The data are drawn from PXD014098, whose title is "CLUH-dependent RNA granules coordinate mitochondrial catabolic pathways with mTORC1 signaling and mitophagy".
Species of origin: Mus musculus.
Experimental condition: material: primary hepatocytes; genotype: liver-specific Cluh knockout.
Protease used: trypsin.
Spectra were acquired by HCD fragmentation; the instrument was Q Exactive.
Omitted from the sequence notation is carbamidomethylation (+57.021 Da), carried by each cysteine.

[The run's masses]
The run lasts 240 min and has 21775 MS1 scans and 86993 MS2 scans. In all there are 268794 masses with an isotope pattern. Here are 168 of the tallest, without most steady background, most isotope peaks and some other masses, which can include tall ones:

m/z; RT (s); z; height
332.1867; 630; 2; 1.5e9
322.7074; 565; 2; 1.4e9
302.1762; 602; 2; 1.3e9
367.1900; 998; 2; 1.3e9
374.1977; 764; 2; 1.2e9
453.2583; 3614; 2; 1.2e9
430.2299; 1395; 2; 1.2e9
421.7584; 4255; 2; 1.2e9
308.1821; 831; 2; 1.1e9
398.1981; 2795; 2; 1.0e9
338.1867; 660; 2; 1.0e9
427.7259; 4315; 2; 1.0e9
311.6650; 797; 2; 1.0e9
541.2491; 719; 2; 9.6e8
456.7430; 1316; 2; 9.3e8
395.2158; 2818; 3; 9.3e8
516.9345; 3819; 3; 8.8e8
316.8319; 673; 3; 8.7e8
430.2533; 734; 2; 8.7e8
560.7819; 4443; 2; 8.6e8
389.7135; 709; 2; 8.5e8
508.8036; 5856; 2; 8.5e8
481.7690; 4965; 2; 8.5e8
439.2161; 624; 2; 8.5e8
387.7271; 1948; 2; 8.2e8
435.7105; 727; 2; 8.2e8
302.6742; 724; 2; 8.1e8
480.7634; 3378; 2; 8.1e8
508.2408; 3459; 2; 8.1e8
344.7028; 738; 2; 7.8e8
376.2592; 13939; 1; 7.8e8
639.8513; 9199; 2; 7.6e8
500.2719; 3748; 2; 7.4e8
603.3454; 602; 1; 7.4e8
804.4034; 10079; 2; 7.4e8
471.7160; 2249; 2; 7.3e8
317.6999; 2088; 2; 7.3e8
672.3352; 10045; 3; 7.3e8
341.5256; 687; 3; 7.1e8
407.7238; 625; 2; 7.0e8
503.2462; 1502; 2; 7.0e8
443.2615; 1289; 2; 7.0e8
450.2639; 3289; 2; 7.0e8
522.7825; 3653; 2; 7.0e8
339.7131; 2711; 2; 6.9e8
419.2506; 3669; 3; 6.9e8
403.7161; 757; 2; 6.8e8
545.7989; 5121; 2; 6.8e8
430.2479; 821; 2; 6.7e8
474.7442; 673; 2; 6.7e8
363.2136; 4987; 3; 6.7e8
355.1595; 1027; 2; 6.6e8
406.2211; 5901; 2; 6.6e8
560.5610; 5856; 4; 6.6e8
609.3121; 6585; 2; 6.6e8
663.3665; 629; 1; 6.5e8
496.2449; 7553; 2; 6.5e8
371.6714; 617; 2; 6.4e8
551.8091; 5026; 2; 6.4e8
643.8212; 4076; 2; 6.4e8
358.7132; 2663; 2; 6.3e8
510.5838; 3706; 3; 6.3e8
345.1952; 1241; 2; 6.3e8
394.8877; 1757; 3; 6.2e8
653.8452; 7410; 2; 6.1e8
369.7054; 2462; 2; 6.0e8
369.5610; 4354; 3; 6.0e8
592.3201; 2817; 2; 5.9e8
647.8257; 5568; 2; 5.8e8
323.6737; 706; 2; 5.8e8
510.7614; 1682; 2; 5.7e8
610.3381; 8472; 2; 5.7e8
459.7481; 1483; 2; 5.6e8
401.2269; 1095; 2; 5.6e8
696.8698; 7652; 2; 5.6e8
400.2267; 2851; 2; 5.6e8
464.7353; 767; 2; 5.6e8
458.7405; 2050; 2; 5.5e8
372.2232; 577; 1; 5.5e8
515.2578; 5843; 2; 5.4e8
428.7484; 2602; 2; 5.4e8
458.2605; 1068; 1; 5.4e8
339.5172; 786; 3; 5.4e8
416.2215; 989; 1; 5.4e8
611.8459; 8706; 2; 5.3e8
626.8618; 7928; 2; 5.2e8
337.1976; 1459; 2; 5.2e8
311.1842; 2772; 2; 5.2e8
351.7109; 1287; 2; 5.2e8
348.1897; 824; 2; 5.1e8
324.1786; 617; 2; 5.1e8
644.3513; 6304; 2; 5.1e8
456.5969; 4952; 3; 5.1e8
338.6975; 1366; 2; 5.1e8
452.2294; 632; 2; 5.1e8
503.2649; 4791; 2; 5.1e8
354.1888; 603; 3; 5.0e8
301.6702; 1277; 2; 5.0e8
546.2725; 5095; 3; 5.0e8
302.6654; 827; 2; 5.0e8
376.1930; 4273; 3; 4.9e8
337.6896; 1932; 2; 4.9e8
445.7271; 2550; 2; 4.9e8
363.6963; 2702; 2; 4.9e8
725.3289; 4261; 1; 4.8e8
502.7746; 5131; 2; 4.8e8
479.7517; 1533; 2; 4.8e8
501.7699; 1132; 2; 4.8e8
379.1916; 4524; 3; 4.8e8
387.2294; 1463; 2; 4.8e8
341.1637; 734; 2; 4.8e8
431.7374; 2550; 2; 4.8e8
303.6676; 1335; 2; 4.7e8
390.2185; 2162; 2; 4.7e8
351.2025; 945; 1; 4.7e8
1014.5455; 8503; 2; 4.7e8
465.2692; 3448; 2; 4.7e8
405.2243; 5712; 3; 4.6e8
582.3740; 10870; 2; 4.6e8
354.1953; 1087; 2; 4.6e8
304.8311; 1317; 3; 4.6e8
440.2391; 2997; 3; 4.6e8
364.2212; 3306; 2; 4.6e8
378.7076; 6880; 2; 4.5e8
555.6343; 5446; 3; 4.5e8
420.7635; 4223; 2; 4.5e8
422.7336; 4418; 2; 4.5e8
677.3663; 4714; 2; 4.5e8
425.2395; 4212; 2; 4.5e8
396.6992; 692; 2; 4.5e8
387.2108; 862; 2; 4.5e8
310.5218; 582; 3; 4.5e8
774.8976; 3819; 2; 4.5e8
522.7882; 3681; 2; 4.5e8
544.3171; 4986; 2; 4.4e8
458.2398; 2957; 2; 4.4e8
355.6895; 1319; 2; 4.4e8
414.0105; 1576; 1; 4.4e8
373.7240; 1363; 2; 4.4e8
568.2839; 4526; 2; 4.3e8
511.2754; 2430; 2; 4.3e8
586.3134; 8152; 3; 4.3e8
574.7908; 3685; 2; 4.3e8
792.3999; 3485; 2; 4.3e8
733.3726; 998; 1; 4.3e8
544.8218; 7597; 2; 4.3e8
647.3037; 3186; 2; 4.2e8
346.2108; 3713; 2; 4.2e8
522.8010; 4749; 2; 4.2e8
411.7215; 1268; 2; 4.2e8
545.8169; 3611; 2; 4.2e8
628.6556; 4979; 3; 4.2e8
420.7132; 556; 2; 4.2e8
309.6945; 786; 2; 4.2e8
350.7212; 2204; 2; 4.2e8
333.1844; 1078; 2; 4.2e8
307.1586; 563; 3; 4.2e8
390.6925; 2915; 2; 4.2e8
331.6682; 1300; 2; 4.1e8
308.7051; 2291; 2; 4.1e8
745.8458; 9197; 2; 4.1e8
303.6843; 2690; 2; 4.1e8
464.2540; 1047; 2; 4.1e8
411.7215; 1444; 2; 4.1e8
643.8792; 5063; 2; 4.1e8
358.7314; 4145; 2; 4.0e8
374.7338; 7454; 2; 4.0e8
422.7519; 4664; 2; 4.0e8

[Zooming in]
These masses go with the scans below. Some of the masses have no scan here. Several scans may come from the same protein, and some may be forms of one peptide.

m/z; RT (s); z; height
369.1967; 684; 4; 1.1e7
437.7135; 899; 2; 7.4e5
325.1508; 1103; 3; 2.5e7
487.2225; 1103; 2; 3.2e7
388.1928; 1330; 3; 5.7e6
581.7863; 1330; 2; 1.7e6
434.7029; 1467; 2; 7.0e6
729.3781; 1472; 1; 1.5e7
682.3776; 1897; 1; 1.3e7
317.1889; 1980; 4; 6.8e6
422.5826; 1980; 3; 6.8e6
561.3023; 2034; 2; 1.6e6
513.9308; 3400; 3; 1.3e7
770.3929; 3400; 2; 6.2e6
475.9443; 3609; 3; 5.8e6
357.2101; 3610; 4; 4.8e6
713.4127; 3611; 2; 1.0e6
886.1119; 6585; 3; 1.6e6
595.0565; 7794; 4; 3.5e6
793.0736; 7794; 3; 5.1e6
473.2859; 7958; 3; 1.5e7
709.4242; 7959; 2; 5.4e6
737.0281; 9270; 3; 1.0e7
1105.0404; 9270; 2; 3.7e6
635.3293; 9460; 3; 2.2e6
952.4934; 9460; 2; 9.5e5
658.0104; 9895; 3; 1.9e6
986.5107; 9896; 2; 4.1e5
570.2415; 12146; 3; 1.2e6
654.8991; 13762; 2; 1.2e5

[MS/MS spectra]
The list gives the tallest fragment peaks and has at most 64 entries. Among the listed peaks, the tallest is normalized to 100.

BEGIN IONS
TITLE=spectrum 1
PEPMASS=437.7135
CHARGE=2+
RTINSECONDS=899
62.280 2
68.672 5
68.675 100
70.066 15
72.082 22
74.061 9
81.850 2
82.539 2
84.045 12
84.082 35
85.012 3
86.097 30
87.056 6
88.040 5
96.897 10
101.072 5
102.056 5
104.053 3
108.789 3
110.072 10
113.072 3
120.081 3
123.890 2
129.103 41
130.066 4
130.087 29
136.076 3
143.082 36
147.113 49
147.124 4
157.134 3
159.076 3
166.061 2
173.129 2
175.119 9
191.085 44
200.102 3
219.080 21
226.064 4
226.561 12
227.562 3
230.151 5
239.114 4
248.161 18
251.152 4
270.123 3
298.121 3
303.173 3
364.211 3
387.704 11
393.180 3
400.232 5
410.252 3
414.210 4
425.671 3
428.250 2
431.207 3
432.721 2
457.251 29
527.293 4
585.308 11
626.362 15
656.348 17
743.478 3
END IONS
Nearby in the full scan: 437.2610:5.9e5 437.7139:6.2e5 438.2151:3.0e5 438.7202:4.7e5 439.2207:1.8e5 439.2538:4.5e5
ID: SMAQGPQR - very strong, 99%
From: 3'-5' exoribonuclease HELZ2 (Helz2, E9QAM5)
Fragment ions: 70.066 imm. P; 84.045 imm. Q-NH3; 101.072 imm. Q; 104.053 imm. M; 175.119 y1; 191.085 a2; 219.080 b2; 303.173 y2; 400.232 y3; 457.251 y4; 585.308 y5; 656.348 y6

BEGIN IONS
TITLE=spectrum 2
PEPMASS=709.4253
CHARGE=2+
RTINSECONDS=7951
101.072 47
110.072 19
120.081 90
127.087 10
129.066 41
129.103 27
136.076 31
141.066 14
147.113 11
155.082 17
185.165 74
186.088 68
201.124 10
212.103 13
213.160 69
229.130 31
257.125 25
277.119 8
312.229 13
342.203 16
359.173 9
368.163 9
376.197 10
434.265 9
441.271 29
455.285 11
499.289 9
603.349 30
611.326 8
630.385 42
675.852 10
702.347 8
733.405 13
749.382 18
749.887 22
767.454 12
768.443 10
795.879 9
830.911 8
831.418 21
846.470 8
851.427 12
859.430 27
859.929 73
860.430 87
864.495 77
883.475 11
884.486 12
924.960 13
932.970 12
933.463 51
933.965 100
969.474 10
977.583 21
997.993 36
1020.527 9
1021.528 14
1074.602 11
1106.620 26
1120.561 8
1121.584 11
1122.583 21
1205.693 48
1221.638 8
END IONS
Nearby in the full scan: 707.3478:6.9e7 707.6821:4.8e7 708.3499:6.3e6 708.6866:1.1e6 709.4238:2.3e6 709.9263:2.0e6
ID: LVVELPHPVSSKL - very strong, 99%
From: Prostaglandin reductase-3 (Ptgr3, Q8BGC4)
Fragment ions: 110.072 imm. H; 185.165 a2; 213.160 b2; 312.229 b3; 342.203 int VEL; 434.265 y4; 441.271 b4; 499.289 int PVSSK; 603.349 y11++; 630.385 y6; 864.495 y8; 977.583 y9; 1106.620 y10; 1205.693 y11

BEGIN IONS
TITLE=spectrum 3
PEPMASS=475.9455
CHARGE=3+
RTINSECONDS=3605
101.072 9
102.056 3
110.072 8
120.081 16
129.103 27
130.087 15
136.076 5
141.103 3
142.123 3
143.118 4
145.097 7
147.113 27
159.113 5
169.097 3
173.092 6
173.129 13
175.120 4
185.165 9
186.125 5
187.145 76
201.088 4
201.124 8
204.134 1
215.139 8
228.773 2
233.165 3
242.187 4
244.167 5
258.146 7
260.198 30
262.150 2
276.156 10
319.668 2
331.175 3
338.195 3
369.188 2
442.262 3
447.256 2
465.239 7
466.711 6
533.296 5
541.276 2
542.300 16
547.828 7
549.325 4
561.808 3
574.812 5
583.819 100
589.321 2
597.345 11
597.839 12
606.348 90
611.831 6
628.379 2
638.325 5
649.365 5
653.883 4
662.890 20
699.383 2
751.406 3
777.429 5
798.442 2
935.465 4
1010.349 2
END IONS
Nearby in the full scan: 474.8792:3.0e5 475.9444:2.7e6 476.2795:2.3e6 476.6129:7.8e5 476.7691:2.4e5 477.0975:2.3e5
ID: TINVVRDRPDIK - very strong, 99%
From: Enoyl-[acyl-carrier-protein] reductase, mitochondrial (Mecr, Q9DCS3)
Fragment ions: 129.103 y1-H2O; 130.087 y1-NH3; 147.113 y1; 187.145 a2; 215.139 b2; 242.187 y2-H2O; 260.198 y2; 369.188 int DRP; 442.262 y11+++; 549.325 y9++; 574.812 b10-H2O++; 583.819 b10++; 597.345 y10-H2O++; 597.839 y10-NH3++; 606.348 y10++; 628.379 y5; 653.883 y11-H2O++; 662.890 y11++; 798.442 b7

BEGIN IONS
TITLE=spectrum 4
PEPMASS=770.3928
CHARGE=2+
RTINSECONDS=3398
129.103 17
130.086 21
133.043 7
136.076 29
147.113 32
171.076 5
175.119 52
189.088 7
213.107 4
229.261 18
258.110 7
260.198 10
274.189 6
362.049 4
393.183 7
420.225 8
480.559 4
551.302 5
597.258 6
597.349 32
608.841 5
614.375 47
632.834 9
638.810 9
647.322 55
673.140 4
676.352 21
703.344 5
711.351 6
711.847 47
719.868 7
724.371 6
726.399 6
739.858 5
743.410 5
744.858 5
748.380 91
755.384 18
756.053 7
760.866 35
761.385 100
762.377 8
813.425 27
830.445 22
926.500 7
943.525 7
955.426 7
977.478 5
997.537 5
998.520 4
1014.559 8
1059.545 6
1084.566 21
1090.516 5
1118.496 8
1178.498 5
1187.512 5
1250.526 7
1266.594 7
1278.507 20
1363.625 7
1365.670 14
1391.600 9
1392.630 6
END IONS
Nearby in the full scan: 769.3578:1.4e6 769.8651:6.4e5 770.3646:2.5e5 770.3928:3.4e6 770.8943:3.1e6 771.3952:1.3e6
ID: TSSYSALSEPSRVR - very strong, 99%
From: Enoyl-[acyl-carrier-protein] reductase, mitochondrial (Mecr, Q9DCS3)
Fragment ions: 136.076 imm. Y; 171.076 b2-H2O; 175.119 y1; 189.088 b2; 258.110 b3-H2O; 274.189 y2; 551.302 y10++; 597.258 b6; 597.349 y5-NH3; 614.375 y5; 632.834 y11++; 676.352 y12++; 711.351 y13-NH3++; 719.868 y13++; 726.399 y6-NH3; 743.410 y6; 761.385 precursor-H2O++; 813.425 y7-NH3; 830.445 y7; 926.500 y8-NH3; 943.525 y8; 997.537 y9-NH3; 1014.559 y9; 1084.566 y10-NH3; 1266.594 b12; 1365.670 b13

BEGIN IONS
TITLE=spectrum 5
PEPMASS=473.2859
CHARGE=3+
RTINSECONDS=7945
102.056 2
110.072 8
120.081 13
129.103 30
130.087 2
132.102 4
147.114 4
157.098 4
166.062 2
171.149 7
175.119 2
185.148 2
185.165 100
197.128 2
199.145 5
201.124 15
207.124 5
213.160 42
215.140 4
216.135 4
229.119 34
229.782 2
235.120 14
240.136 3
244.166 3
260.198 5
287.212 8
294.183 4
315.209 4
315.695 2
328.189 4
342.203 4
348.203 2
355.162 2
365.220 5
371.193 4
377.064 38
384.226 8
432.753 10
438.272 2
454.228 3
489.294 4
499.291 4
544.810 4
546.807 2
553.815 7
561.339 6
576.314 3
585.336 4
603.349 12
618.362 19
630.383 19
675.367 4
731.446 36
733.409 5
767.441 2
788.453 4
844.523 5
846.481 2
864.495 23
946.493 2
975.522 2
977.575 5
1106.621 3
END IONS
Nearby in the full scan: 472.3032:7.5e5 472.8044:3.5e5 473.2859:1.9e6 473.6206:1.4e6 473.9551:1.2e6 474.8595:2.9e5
The same neutral mass as scan 2, at another charge and at about the same time. Shared peaks include that scan's b2, y6, y8, y9, y10 and y11++.
ID: LVVELPHPVSSKL - very strong, 99%
From: Prostaglandin reductase-3 (Ptgr3, Q8BGC4)
Fragment ions: 102.056 imm. E; 110.072 imm. H; 132.102 y1; 171.149 int VV-CO; 185.165 a2; 197.128 int PV; 199.145 int VV; 201.124 int VE-CO; 207.124 int PH-CO; 213.160 b2; 216.135 int SK; 229.119 int VE; 235.120 int PH; 260.198 y2; 315.695 y6++; 328.189 int VVE; 342.203 int VEL; 348.203 int LPH; 371.193 int PVSS; 384.226 y7++; 432.753 y8++; 489.294 y9++; 499.291 int PVSSK; 544.810 y10-H2O++; 553.815 y10++; 603.349 y11++; 630.383 y6; 767.441 y7; 846.481 y8-H2O; 864.495 y8; 977.575 y9; 1106.621 y10

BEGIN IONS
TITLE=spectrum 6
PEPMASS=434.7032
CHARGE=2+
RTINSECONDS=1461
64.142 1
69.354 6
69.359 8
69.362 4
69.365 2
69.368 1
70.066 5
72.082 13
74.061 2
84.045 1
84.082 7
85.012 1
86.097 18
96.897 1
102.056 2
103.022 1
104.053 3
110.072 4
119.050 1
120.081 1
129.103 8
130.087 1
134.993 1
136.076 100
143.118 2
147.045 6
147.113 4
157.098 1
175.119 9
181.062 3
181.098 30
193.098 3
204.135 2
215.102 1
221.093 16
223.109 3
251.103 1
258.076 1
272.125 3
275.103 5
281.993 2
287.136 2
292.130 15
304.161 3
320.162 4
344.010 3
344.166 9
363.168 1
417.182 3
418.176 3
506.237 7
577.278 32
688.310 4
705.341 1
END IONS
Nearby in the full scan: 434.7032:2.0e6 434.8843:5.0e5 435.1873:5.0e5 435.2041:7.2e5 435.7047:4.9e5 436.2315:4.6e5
ID: YQAAMER - very strong, 99%
From: Prostaglandin reductase-3 (Ptgr3, Q8BGC4)
Fragment ions: 84.045 imm. E-H2O; 102.056 imm. E; 104.053 imm. M; 136.076 imm. Y; 175.119 y1; 275.103 b2-NH3; 287.136 y2-NH3; 292.130 b2; 304.161 y2; 344.166 y6-H2O++; 363.168 b3; 417.182 b4-NH3; 418.176 y3-NH3; 506.237 y4; 577.278 y5; 688.310 y6-NH3; 705.341 y6

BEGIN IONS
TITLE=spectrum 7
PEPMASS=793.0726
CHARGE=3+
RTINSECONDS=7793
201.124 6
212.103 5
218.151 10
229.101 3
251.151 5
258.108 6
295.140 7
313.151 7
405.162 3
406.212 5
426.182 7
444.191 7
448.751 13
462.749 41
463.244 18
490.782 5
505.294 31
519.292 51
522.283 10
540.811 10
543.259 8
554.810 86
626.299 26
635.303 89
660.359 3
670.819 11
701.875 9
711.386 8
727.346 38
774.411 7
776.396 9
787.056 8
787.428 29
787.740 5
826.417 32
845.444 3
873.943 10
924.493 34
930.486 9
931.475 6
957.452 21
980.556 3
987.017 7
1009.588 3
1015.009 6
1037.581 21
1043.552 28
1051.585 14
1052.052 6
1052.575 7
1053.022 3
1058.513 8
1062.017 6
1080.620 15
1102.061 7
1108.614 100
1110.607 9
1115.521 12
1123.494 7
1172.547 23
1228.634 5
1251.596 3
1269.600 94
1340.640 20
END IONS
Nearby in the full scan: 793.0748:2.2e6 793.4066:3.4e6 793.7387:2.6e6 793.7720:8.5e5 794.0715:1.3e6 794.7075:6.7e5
ID: SSTELLRHLAPGGTMVTYGGMAK - very strong, 99%
From: Enoyl-[acyl-carrier-protein] reductase, mitochondrial (Mecr, Q9DCS3)
Fragment ions: 201.124 y2-NH3; 212.103 int PGG; 218.151 y2; 251.151 int HL; 258.108 b3-H2O; 313.151 int PGGT; 405.162 b4; 406.212 y4; 444.191 int PGGTM; 462.749 b8++; 519.292 b9++; 543.259 int PGGTMV; 554.810 b10++; 626.299 y6; 635.303 y13++; 660.359 b13++; 670.819 y14++; 701.875 b14-H2O++; 727.346 y7; 776.396 b15++; 787.428 b7; 826.417 y8; 873.943 y17++; 924.493 b8; 930.486 y18++; 957.452 y9; 1015.009 b20++; 1037.581 b9; 1058.513 y10; 1080.620 a10; 1108.614 b10; 1115.521 y11; 1172.547 y12; 1251.596 y13-H2O; 1269.600 y13; 1340.640 y14
Likely also present: YVIHTVGPIAVGQPTASQAAELR, charge 3, m/z 793.44; its peaks: 774.411 y7; 845.444 y8; 980.556 b9; 1043.552 y10; 1228.634 y12

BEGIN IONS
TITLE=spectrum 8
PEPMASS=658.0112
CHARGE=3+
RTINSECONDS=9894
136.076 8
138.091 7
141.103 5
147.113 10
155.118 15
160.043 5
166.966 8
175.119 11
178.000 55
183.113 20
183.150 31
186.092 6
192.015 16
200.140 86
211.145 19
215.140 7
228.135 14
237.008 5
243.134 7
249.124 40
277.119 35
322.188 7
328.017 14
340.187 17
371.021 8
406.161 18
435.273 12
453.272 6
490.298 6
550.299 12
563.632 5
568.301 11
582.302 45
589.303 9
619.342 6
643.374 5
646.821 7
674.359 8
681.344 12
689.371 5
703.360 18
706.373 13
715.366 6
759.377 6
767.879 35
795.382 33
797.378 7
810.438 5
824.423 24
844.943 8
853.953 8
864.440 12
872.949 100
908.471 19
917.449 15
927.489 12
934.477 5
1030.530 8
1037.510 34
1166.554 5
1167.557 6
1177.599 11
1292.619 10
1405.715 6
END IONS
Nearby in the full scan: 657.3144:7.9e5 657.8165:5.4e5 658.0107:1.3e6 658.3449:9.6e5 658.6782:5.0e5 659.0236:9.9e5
ID: NLPLELDFLNEGRNAEK - very strong, 99%
From: AarF domain-containing protein kinase 1 (Adck1, Q9D0L4)
Fragment ions: 147.113 y1; 200.140 a2; 228.135 b2; 340.187 int PLE; 453.272 int LPLE; 568.301 int PLELD; 582.302 y15+++; 589.303 y10++; 646.821 y11++; 674.359 y6; 703.360 y12++; 715.366 int PLELDF; 767.879 y13++; 824.423 y14++; 864.440 y15-NH3++; 872.949 y15++; 917.449 y8; 1030.530 y9; 1177.599 y10; 1292.619 y11; 1405.715 y12
Likely also present: FEELNMDLFR, charge 2, m/z 657.31; its peaks: 175.119 y1; 277.119 b2; 322.188 y2; 406.161 b3; 435.273 y3; 550.299 y4; 681.344 y5; 795.382 y6; 908.471 y7; 1037.510 y8; 1166.554 y9

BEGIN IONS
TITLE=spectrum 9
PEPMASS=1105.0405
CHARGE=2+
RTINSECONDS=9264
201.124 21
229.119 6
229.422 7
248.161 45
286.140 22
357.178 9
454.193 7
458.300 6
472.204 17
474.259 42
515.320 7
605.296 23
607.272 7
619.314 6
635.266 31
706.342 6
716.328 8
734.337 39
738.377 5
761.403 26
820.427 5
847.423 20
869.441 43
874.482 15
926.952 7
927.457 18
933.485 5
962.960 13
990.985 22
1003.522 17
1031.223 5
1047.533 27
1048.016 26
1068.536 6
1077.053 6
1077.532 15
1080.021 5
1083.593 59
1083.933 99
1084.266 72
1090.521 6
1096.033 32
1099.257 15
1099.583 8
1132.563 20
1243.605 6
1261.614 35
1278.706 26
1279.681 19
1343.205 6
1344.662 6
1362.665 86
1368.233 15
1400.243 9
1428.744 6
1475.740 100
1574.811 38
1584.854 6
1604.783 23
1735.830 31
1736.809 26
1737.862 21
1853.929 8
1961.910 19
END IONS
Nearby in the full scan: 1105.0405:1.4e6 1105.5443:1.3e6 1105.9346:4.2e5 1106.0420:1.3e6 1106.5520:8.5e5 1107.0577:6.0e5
ID: DLGADYVLTEEELRMPETK - very strong, 99%
From: Enoyl-[acyl-carrier-protein] reductase, mitochondrial (Mecr, Q9DCS3)
Fragment ions: 201.124 a2; 229.119 b2; 248.161 y2; 286.140 b3; 357.178 b4; 454.193 b5-H2O; 472.204 b5; 474.259 y4; 605.296 y5; 607.272 a6; 635.266 b6; 706.342 a7; 716.328 b7-H2O; 734.337 b7; 738.377 y12++; 761.403 y6; 847.423 b8; 869.441 y14++; 874.482 y7; 926.952 y15++; 990.985 y17++; 1003.522 y8; 1047.533 y18++; 1096.033 precursor-H2O++; 1132.563 y9; 1243.605 y10-H2O; 1261.614 y10; 1344.662 y11-H2O; 1362.665 y11; 1475.740 y12; 1574.811 y13; 1604.783 b14; 1735.830 b15; 1737.862 y14; 1961.910 b17

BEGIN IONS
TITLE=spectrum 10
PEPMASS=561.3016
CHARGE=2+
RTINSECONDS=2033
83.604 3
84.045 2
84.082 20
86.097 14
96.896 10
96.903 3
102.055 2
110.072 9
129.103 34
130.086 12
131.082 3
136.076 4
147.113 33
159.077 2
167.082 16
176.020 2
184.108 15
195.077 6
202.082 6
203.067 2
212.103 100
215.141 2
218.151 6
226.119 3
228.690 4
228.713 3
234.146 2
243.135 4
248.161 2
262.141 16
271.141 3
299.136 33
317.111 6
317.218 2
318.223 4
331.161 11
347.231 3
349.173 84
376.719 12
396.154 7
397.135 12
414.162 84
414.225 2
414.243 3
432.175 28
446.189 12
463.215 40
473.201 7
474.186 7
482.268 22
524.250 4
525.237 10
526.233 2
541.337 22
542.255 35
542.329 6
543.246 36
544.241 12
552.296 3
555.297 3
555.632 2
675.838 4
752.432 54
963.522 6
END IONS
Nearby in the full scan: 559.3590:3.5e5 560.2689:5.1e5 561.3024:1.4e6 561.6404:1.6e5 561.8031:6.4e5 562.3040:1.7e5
ID: ASPNPNPPVTK - very strong, 99%
From: 3'-5' exoribonuclease HELZ2 (Helz2, E9QAM5)
Fragment ions: 84.082 imm. K-NH3; 129.103 y1-H2O; 130.086 y1-NH3; 131.082 a2; 147.113 y1; 159.077 b2; 248.161 y2; 347.231 y3; 376.719 y7++; 482.268 y9++; 541.337 y5; 552.296 precursor-H2O++; 752.432 y7; 963.522 y9

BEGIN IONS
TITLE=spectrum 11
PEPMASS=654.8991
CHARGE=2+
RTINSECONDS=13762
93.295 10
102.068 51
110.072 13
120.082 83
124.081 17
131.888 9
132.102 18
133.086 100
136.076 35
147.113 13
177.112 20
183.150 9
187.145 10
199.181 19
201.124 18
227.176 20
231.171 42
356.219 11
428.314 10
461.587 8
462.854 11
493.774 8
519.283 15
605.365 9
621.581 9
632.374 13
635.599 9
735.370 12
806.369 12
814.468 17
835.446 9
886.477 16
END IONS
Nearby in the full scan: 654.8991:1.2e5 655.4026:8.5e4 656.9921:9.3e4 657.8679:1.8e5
ID: LLEYILSFVVL - moderate, 80%
From: Glycerol-3-phosphate acyltransferase 1, mitochondrial (Gpam, Q61586), if the peptide is right
Fragment ions: 120.082 imm. F; 132.102 y1; 136.076 imm. Y; 199.181 a2; 201.124 int LS; 227.176 b2; 231.171 y2; 356.219 b3; 519.283 b4; 632.374 b5; 814.468 b7-H2O

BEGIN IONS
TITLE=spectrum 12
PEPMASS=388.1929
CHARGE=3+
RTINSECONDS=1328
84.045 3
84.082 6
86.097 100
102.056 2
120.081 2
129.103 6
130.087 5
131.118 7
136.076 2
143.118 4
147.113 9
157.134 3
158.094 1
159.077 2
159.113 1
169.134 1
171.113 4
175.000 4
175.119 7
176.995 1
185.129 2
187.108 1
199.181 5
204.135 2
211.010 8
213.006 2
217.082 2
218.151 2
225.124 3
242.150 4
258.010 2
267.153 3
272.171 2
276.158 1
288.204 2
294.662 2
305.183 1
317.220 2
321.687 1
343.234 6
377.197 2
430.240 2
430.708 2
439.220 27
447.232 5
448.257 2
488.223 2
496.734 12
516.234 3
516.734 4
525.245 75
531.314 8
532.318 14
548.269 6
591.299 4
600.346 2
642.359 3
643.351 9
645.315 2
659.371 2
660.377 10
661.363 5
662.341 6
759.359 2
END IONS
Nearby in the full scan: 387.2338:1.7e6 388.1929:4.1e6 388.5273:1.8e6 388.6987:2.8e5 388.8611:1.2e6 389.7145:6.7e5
ID: LGDTNERAMR - very strong, 99%
From: Large ribosomal subunit protein bL17m (Mrpl17, Q9D8P4)
Fragment ions: 84.045 imm. E-H2O; 86.097 imm. L/I; 102.056 imm. E; 143.118 a2; 158.094 y1-NH3; 171.113 b2; 175.119 y1; 217.082 int DT; 267.153 y4++; 377.197 y3; 430.708 y7-NH3++; 439.220 y7++; 488.223 y8-NH3++; 496.734 y8++; 516.234 y9-H2O++; 516.734 y9-NH3++; 525.245 y9++; 645.315 y5-NH3; 662.341 y5; 759.359 y6-NH3

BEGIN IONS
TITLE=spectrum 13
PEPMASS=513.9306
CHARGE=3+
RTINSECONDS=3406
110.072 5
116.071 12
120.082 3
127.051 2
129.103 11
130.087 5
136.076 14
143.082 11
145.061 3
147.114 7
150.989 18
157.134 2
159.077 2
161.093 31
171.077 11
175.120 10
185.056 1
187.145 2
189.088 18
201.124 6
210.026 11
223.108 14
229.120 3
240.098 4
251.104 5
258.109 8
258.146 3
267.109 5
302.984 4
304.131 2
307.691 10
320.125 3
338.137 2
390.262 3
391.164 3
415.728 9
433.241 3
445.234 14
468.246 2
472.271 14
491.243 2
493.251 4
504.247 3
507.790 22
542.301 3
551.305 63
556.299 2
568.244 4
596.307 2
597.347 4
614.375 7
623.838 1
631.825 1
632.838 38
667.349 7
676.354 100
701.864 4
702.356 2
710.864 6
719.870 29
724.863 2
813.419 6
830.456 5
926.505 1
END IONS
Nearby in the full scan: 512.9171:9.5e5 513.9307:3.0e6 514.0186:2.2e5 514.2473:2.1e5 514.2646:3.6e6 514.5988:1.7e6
The same neutral mass as scan 4, in a different charge state and at about the same time. The peaks in common include scan 4's b2, y1, y5, y7, y10++, y11++, y12++ and y13++.
ID: TSSYSALSEPSRVR - very strong, 99%
From: Enoyl-[acyl-carrier-protein] reductase, mitochondrial (Mecr, Q9DCS3)
Fragment ions: 136.076 imm. Y; 159.077 int SA; 161.093 a2; 171.077 b2-H2O; 175.120 y1; 189.088 b2; 201.124 int LS; 223.108 int SY-CO; 251.104 int SY; 258.109 b3-H2O; 307.691 y5++; 320.125 int SSY-H2O; 338.137 int SSY; 415.728 y7++; 472.271 y8++; 507.790 y9++; 542.301 y10-H2O++; 551.305 y10++; 597.347 y5-NH3; 614.375 y5; 623.838 y11-H2O++; 632.838 y11++; 667.349 y12-H2O++; 676.354 y12++; 710.864 y13-H2O++; 719.870 y13++; 813.419 y7-NH3; 830.456 y7; 926.505 y8-NH3

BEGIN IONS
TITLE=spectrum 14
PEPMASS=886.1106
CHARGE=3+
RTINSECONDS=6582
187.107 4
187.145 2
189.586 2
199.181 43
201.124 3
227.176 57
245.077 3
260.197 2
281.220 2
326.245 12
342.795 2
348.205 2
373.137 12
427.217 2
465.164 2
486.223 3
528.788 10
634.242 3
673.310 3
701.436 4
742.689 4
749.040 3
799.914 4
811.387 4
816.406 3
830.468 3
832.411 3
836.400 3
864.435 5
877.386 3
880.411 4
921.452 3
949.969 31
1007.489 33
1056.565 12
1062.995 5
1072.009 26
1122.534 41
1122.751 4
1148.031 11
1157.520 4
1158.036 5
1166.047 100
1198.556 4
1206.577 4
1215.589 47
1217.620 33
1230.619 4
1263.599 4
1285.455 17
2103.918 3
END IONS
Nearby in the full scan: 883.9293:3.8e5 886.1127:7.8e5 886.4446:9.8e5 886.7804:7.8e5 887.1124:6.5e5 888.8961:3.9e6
ID: LLVSTEDGNENSRANPEEVTQVVR - very strong, 99%
From: 3'-5' exoribonuclease HELZ2 (Helz2, E9QAM5)
Fragment ions: 187.107 int VS; 199.181 a2; 201.124 int VT; 227.176 b2; 245.077 int ED; 326.245 b3; 528.788 y9++; 701.436 y6; 799.914 y14++; 830.468 y7; 864.435 y15++; 921.452 y16++; 949.969 y17++; 1007.489 y18++; 1056.565 y9; 1062.995 y19-H2O++; 1072.009 y19++; 1122.534 y20++; 1157.520 y21-NH3++; 1166.047 y21++; 1206.577 y22-H2O++; 1215.589 y22++; 1263.599 y23-NH3++

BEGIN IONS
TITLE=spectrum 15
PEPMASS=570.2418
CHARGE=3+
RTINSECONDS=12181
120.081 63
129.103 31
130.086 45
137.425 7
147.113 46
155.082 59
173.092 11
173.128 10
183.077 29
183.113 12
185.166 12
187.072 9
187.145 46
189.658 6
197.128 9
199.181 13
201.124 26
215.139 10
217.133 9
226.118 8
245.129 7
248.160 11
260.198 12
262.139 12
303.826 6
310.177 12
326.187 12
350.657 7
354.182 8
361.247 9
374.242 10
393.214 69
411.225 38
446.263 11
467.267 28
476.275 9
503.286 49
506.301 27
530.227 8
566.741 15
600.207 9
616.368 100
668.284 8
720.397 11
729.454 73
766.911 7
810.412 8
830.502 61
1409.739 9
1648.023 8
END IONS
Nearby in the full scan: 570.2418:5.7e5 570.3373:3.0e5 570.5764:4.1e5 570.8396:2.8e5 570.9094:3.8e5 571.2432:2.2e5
ID: unidentified

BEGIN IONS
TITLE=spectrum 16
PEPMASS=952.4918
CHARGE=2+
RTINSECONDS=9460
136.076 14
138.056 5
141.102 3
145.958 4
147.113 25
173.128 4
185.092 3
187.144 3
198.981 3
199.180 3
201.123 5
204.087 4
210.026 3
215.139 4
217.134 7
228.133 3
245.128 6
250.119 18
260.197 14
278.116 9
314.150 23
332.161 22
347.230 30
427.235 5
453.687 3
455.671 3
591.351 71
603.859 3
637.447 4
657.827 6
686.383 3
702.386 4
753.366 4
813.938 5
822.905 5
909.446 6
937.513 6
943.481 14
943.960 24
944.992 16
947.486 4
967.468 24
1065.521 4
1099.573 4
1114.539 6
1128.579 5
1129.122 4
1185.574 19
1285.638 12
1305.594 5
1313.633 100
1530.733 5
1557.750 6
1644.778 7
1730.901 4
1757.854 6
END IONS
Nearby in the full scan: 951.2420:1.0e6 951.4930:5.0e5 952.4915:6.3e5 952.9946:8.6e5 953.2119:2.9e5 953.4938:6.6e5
ID: NYGYVRVDFAQPFSLK - very strong, 99%
From: Glycerol-3-phosphate acyltransferase 1, mitochondrial (Gpam, Q61586)
Fragment ions: 136.076 imm. Y; 147.113 y1; 173.128 int SL-CO; 201.123 int SL; 217.134 int PF-CO; 245.128 int PF; 250.119 a2; 260.197 y2; 278.116 b2; 314.150 int PFS-H2O; 332.161 int PFS; 347.230 y3; 591.351 y5; 702.386 y6-NH3; 753.366 b6; 813.938 y14++; 822.905 b14++; 937.513 y8; 943.481 precursor-H2O++; 943.960 precursor-NH3++; 967.468 b8; 1114.539 b9; 1185.574 b10; 1285.638 a11; 1313.633 b11; 1557.750 b13; 1644.778 b14; 1757.854 b15

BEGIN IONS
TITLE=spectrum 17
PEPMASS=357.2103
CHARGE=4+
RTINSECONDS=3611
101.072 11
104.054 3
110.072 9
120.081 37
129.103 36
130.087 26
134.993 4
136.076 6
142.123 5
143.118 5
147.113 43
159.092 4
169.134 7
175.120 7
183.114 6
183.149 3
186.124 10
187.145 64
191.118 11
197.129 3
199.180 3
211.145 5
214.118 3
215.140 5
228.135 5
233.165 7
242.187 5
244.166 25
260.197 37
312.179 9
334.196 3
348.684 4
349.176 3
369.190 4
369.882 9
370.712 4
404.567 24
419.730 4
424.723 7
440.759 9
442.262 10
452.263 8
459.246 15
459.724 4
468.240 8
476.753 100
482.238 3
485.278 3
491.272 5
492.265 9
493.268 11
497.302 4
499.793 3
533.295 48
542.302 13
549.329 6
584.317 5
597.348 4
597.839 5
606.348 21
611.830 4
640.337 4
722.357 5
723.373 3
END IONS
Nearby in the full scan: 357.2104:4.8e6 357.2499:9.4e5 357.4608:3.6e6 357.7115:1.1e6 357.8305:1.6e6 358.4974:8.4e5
Same neutral mass as scan 3, in a different charge state and at about the same time. Shared peaks include scan 3's b2, y1, y2, y9++, y10++ and y11+++.
ID: TINVVRDRPDIK - very strong, 99%
From: Enoyl-[acyl-carrier-protein] reductase, mitochondrial (Mecr, Q9DCS3)
Fragment ions: 129.103 y1-H2O; 130.087 y1-NH3; 147.113 y1; 187.145 a2; 197.129 b2-H2O; 215.140 b2; 242.187 y2-H2O; 260.197 y2; 369.190 int DRP; 404.567 y10+++; 442.262 y11+++; 499.793 y8++; 549.329 y9++; 597.348 y10-H2O++; 597.839 y10-NH3++; 606.348 y10++

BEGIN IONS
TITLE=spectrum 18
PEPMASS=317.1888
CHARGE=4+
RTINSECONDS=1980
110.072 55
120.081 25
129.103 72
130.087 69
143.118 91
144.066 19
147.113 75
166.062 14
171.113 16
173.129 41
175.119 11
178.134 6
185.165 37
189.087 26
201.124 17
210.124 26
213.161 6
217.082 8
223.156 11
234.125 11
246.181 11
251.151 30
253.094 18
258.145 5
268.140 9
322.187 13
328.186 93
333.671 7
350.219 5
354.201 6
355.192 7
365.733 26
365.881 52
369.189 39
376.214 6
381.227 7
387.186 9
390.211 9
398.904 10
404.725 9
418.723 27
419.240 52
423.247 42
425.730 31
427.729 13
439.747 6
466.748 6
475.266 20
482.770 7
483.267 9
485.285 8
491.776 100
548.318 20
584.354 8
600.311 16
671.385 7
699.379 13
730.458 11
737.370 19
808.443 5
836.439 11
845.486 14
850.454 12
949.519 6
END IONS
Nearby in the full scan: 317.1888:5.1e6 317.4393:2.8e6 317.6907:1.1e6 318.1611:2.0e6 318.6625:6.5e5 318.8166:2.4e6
ID: AVLHDGRTVAVK - very strong, 99%
From: AarF domain-containing protein kinase 1 (Adck1, Q9D0L4)
Fragment ions: 110.072 imm. H; 129.103 y1-H2O; 130.087 y1-NH3; 143.118 a2; 147.113 y1; 171.113 b2; 173.129 int TV-CO; 185.165 int VL-CO; 201.124 int TV; 213.161 int VL; 223.156 int LH-CO; 246.181 y2; 251.151 int LH; 253.094 int HD; 328.186 y9+++; 350.219 int VLH; 365.733 y7++; 365.881 y10+++; 398.904 y11+++; 423.247 y8++; 425.730 b8++; 466.748 b9-NH3++; 475.266 b9++; 482.770 y9-H2O++; 483.267 y9-NH3++; 491.776 y9++; 548.318 y10++; 730.458 y7; 845.486 y8; 850.454 b8; 949.519 b9

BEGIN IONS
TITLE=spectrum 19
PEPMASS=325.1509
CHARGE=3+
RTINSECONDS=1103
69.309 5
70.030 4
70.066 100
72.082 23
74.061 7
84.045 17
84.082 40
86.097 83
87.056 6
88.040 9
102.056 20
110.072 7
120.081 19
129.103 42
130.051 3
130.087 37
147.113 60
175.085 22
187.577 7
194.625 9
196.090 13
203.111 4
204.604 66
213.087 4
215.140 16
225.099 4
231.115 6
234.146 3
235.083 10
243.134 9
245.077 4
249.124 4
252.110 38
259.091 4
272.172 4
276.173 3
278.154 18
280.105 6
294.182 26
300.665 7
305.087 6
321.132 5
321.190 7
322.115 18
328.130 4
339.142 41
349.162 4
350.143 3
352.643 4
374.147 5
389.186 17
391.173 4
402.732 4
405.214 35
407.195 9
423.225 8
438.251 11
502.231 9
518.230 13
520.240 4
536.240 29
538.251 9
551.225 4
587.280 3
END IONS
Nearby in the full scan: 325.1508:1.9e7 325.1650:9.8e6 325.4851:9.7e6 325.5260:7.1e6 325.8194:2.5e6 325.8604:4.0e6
ID: NHSPDEFK - very strong, 99%
From: Enoyl-[acyl-carrier-protein] reductase, mitochondrial (Mecr, Q9DCS3)
Fragment ions: 70.066 imm. P; 74.061 y1++; 84.045 imm. E-H2O; 84.082 imm. K-NH3; 87.056 a1; 88.040 imm. D; 102.056 imm. E; 110.072 imm. H; 120.081 imm. F; 129.103 y1-H2O; 130.087 y1-NH3; 147.113 y1; 203.111 y3-H2O++; 213.087 int PD; 225.099 int HS; 235.083 b2-NH3; 245.077 int DE; 252.110 b2; 276.173 y2-H2O; 294.182 y2; 321.132 b3-H2O; 322.115 b3-NH3; 339.142 b3; 405.214 y3-H2O; 423.225 y3; 520.240 y4-H2O; 538.251 y4; 551.225 b5

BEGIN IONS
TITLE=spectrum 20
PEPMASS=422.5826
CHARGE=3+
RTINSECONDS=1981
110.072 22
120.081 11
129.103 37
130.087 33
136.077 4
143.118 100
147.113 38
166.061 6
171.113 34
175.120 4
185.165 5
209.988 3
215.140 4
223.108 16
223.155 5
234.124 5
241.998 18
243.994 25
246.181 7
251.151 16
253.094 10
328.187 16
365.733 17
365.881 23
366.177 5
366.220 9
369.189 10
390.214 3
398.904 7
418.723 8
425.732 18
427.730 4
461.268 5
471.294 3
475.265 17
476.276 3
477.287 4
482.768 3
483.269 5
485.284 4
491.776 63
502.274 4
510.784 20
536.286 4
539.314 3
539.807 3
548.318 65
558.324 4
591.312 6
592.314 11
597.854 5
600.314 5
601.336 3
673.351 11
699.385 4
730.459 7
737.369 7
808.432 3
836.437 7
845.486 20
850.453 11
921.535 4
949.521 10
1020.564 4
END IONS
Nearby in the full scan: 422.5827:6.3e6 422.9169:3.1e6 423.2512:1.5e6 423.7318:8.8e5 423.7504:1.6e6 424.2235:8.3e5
Same neutral mass as scan 18, at another charge and at about the same time. Recurring here: that scan's y7, y7++, y8, y9++, y9+++, y10++, y10+++ and y11+++.
ID: AVLHDGRTVAVK - very strong, 99%
From: AarF domain-containing protein kinase 1 (Adck1, Q9D0L4)
Fragment ions: 110.072 imm. H; 129.103 y1-H2O; 130.087 y1-NH3; 143.118 a2; 147.113 y1; 171.113 b2; 223.155 int LH-CO; 246.181 y2; 251.151 int LH; 253.094 int HD; 328.187 y9+++; 365.733 y7++; 365.881 y10+++; 366.177 int LHD; 398.904 y11+++; 425.732 b8++; 475.265 b9++; 482.768 y9-H2O++; 491.776 y9++; 502.274 b10-NH3++; 510.784 b10++; 536.286 b5; 539.314 y10-H2O++; 539.807 y10-NH3++; 548.318 y10++; 597.854 y11++; 730.459 y7; 845.486 y8; 850.453 b8; 949.521 b9; 1020.564 b10

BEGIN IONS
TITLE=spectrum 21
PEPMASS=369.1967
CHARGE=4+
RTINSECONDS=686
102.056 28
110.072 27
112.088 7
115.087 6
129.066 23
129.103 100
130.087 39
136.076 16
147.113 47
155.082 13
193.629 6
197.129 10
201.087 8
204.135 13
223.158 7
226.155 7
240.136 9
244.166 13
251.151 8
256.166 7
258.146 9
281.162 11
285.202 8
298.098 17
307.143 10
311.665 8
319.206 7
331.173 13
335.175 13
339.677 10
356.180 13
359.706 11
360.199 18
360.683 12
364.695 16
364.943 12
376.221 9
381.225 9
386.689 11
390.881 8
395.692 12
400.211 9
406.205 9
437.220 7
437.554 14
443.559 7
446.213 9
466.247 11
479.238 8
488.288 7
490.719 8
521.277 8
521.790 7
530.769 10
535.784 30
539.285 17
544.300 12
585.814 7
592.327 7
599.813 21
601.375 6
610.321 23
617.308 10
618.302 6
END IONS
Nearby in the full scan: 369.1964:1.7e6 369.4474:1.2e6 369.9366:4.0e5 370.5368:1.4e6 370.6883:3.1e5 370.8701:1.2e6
ID: unassigned

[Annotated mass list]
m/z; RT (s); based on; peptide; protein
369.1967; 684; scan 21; unassigned; -
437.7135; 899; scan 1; SMAQGPQR; Helz2
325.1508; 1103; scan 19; NHSPDEFK; Mecr
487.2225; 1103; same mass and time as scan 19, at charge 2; NHSPDEFK; Mecr
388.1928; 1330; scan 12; LGDTNERAMR; Mrpl17
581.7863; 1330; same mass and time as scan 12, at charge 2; LGDTNERAMR; Mrpl17
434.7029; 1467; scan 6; YQAAMER; Ptgr3
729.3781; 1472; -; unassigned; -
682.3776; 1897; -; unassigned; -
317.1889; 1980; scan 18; AVLHDGRTVAVK; Adck1
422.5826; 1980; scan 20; AVLHDGRTVAVK; Adck1
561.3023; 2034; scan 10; ASPNPNPPVTK; Helz2
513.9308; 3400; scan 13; TSSYSALSEPSRVR; Mecr
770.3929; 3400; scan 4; TSSYSALSEPSRVR; Mecr
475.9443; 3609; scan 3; TINVVRDRPDIK; Mecr
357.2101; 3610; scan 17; TINVVRDRPDIK; Mecr
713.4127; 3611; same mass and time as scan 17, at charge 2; TINVVRDRPDIK; Mecr
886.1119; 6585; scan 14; LLVSTEDGNENSRANPEEVTQVVR; Helz2
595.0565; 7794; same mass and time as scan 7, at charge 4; SSTELLRHLAPGGTMVTYGGMAK; Mecr
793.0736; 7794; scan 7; SSTELLRHLAPGGTMVTYGGMAK; Mecr
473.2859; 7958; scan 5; LVVELPHPVSSKL; Ptgr3
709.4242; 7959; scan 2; LVVELPHPVSSKL; Ptgr3
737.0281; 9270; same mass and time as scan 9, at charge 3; DLGADYVLTEEELRMPETK; Mecr
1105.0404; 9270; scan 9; DLGADYVLTEEELRMPETK; Mecr
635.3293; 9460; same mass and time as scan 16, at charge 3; NYGYVRVDFAQPFSLK; Gpam
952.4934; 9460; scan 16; NYGYVRVDFAQPFSLK; Gpam
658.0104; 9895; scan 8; NLPLELDFLNEGRNAEK; Adck1
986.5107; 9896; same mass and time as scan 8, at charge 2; NLPLELDFLNEGRNAEK; Adck1
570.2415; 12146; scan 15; unassigned; -
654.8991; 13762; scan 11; LLEYILSFVVL (uncertain); Gpam, if the peptide is right

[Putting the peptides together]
- Scans 1, 10 and 14: 3 peptides of 3'-5' exoribonuclease HELZ2 (Helz2, E9QAM5). These scans cover residues 276-286, 1223-1230 and 2777-2800 of its 2947 residues.
- Scans 2, 5 and 6: 2 peptides of Prostaglandin reductase-3 (Ptgr3, Q8BGC4). These scans cover residues 312-318 and 365-377 of its 377 residues.
- Scans 3, 4, 7, 9, 13, 17 and 19: 5 peptides of Enoyl-[acyl-carrier-protein] reductase, mitochondrial (Mecr, Q9DCS3). These scans cover residues 31-44, 211-222, 230-248, 268-290 and 318-325 of its 373 residues.
- Scans 8, 18 and 20: 2 peptides of AarF domain-containing protein kinase 1 (Adck1, Q9D0L4). These scans cover residues 165-176 and 219-235 of its 525 residues.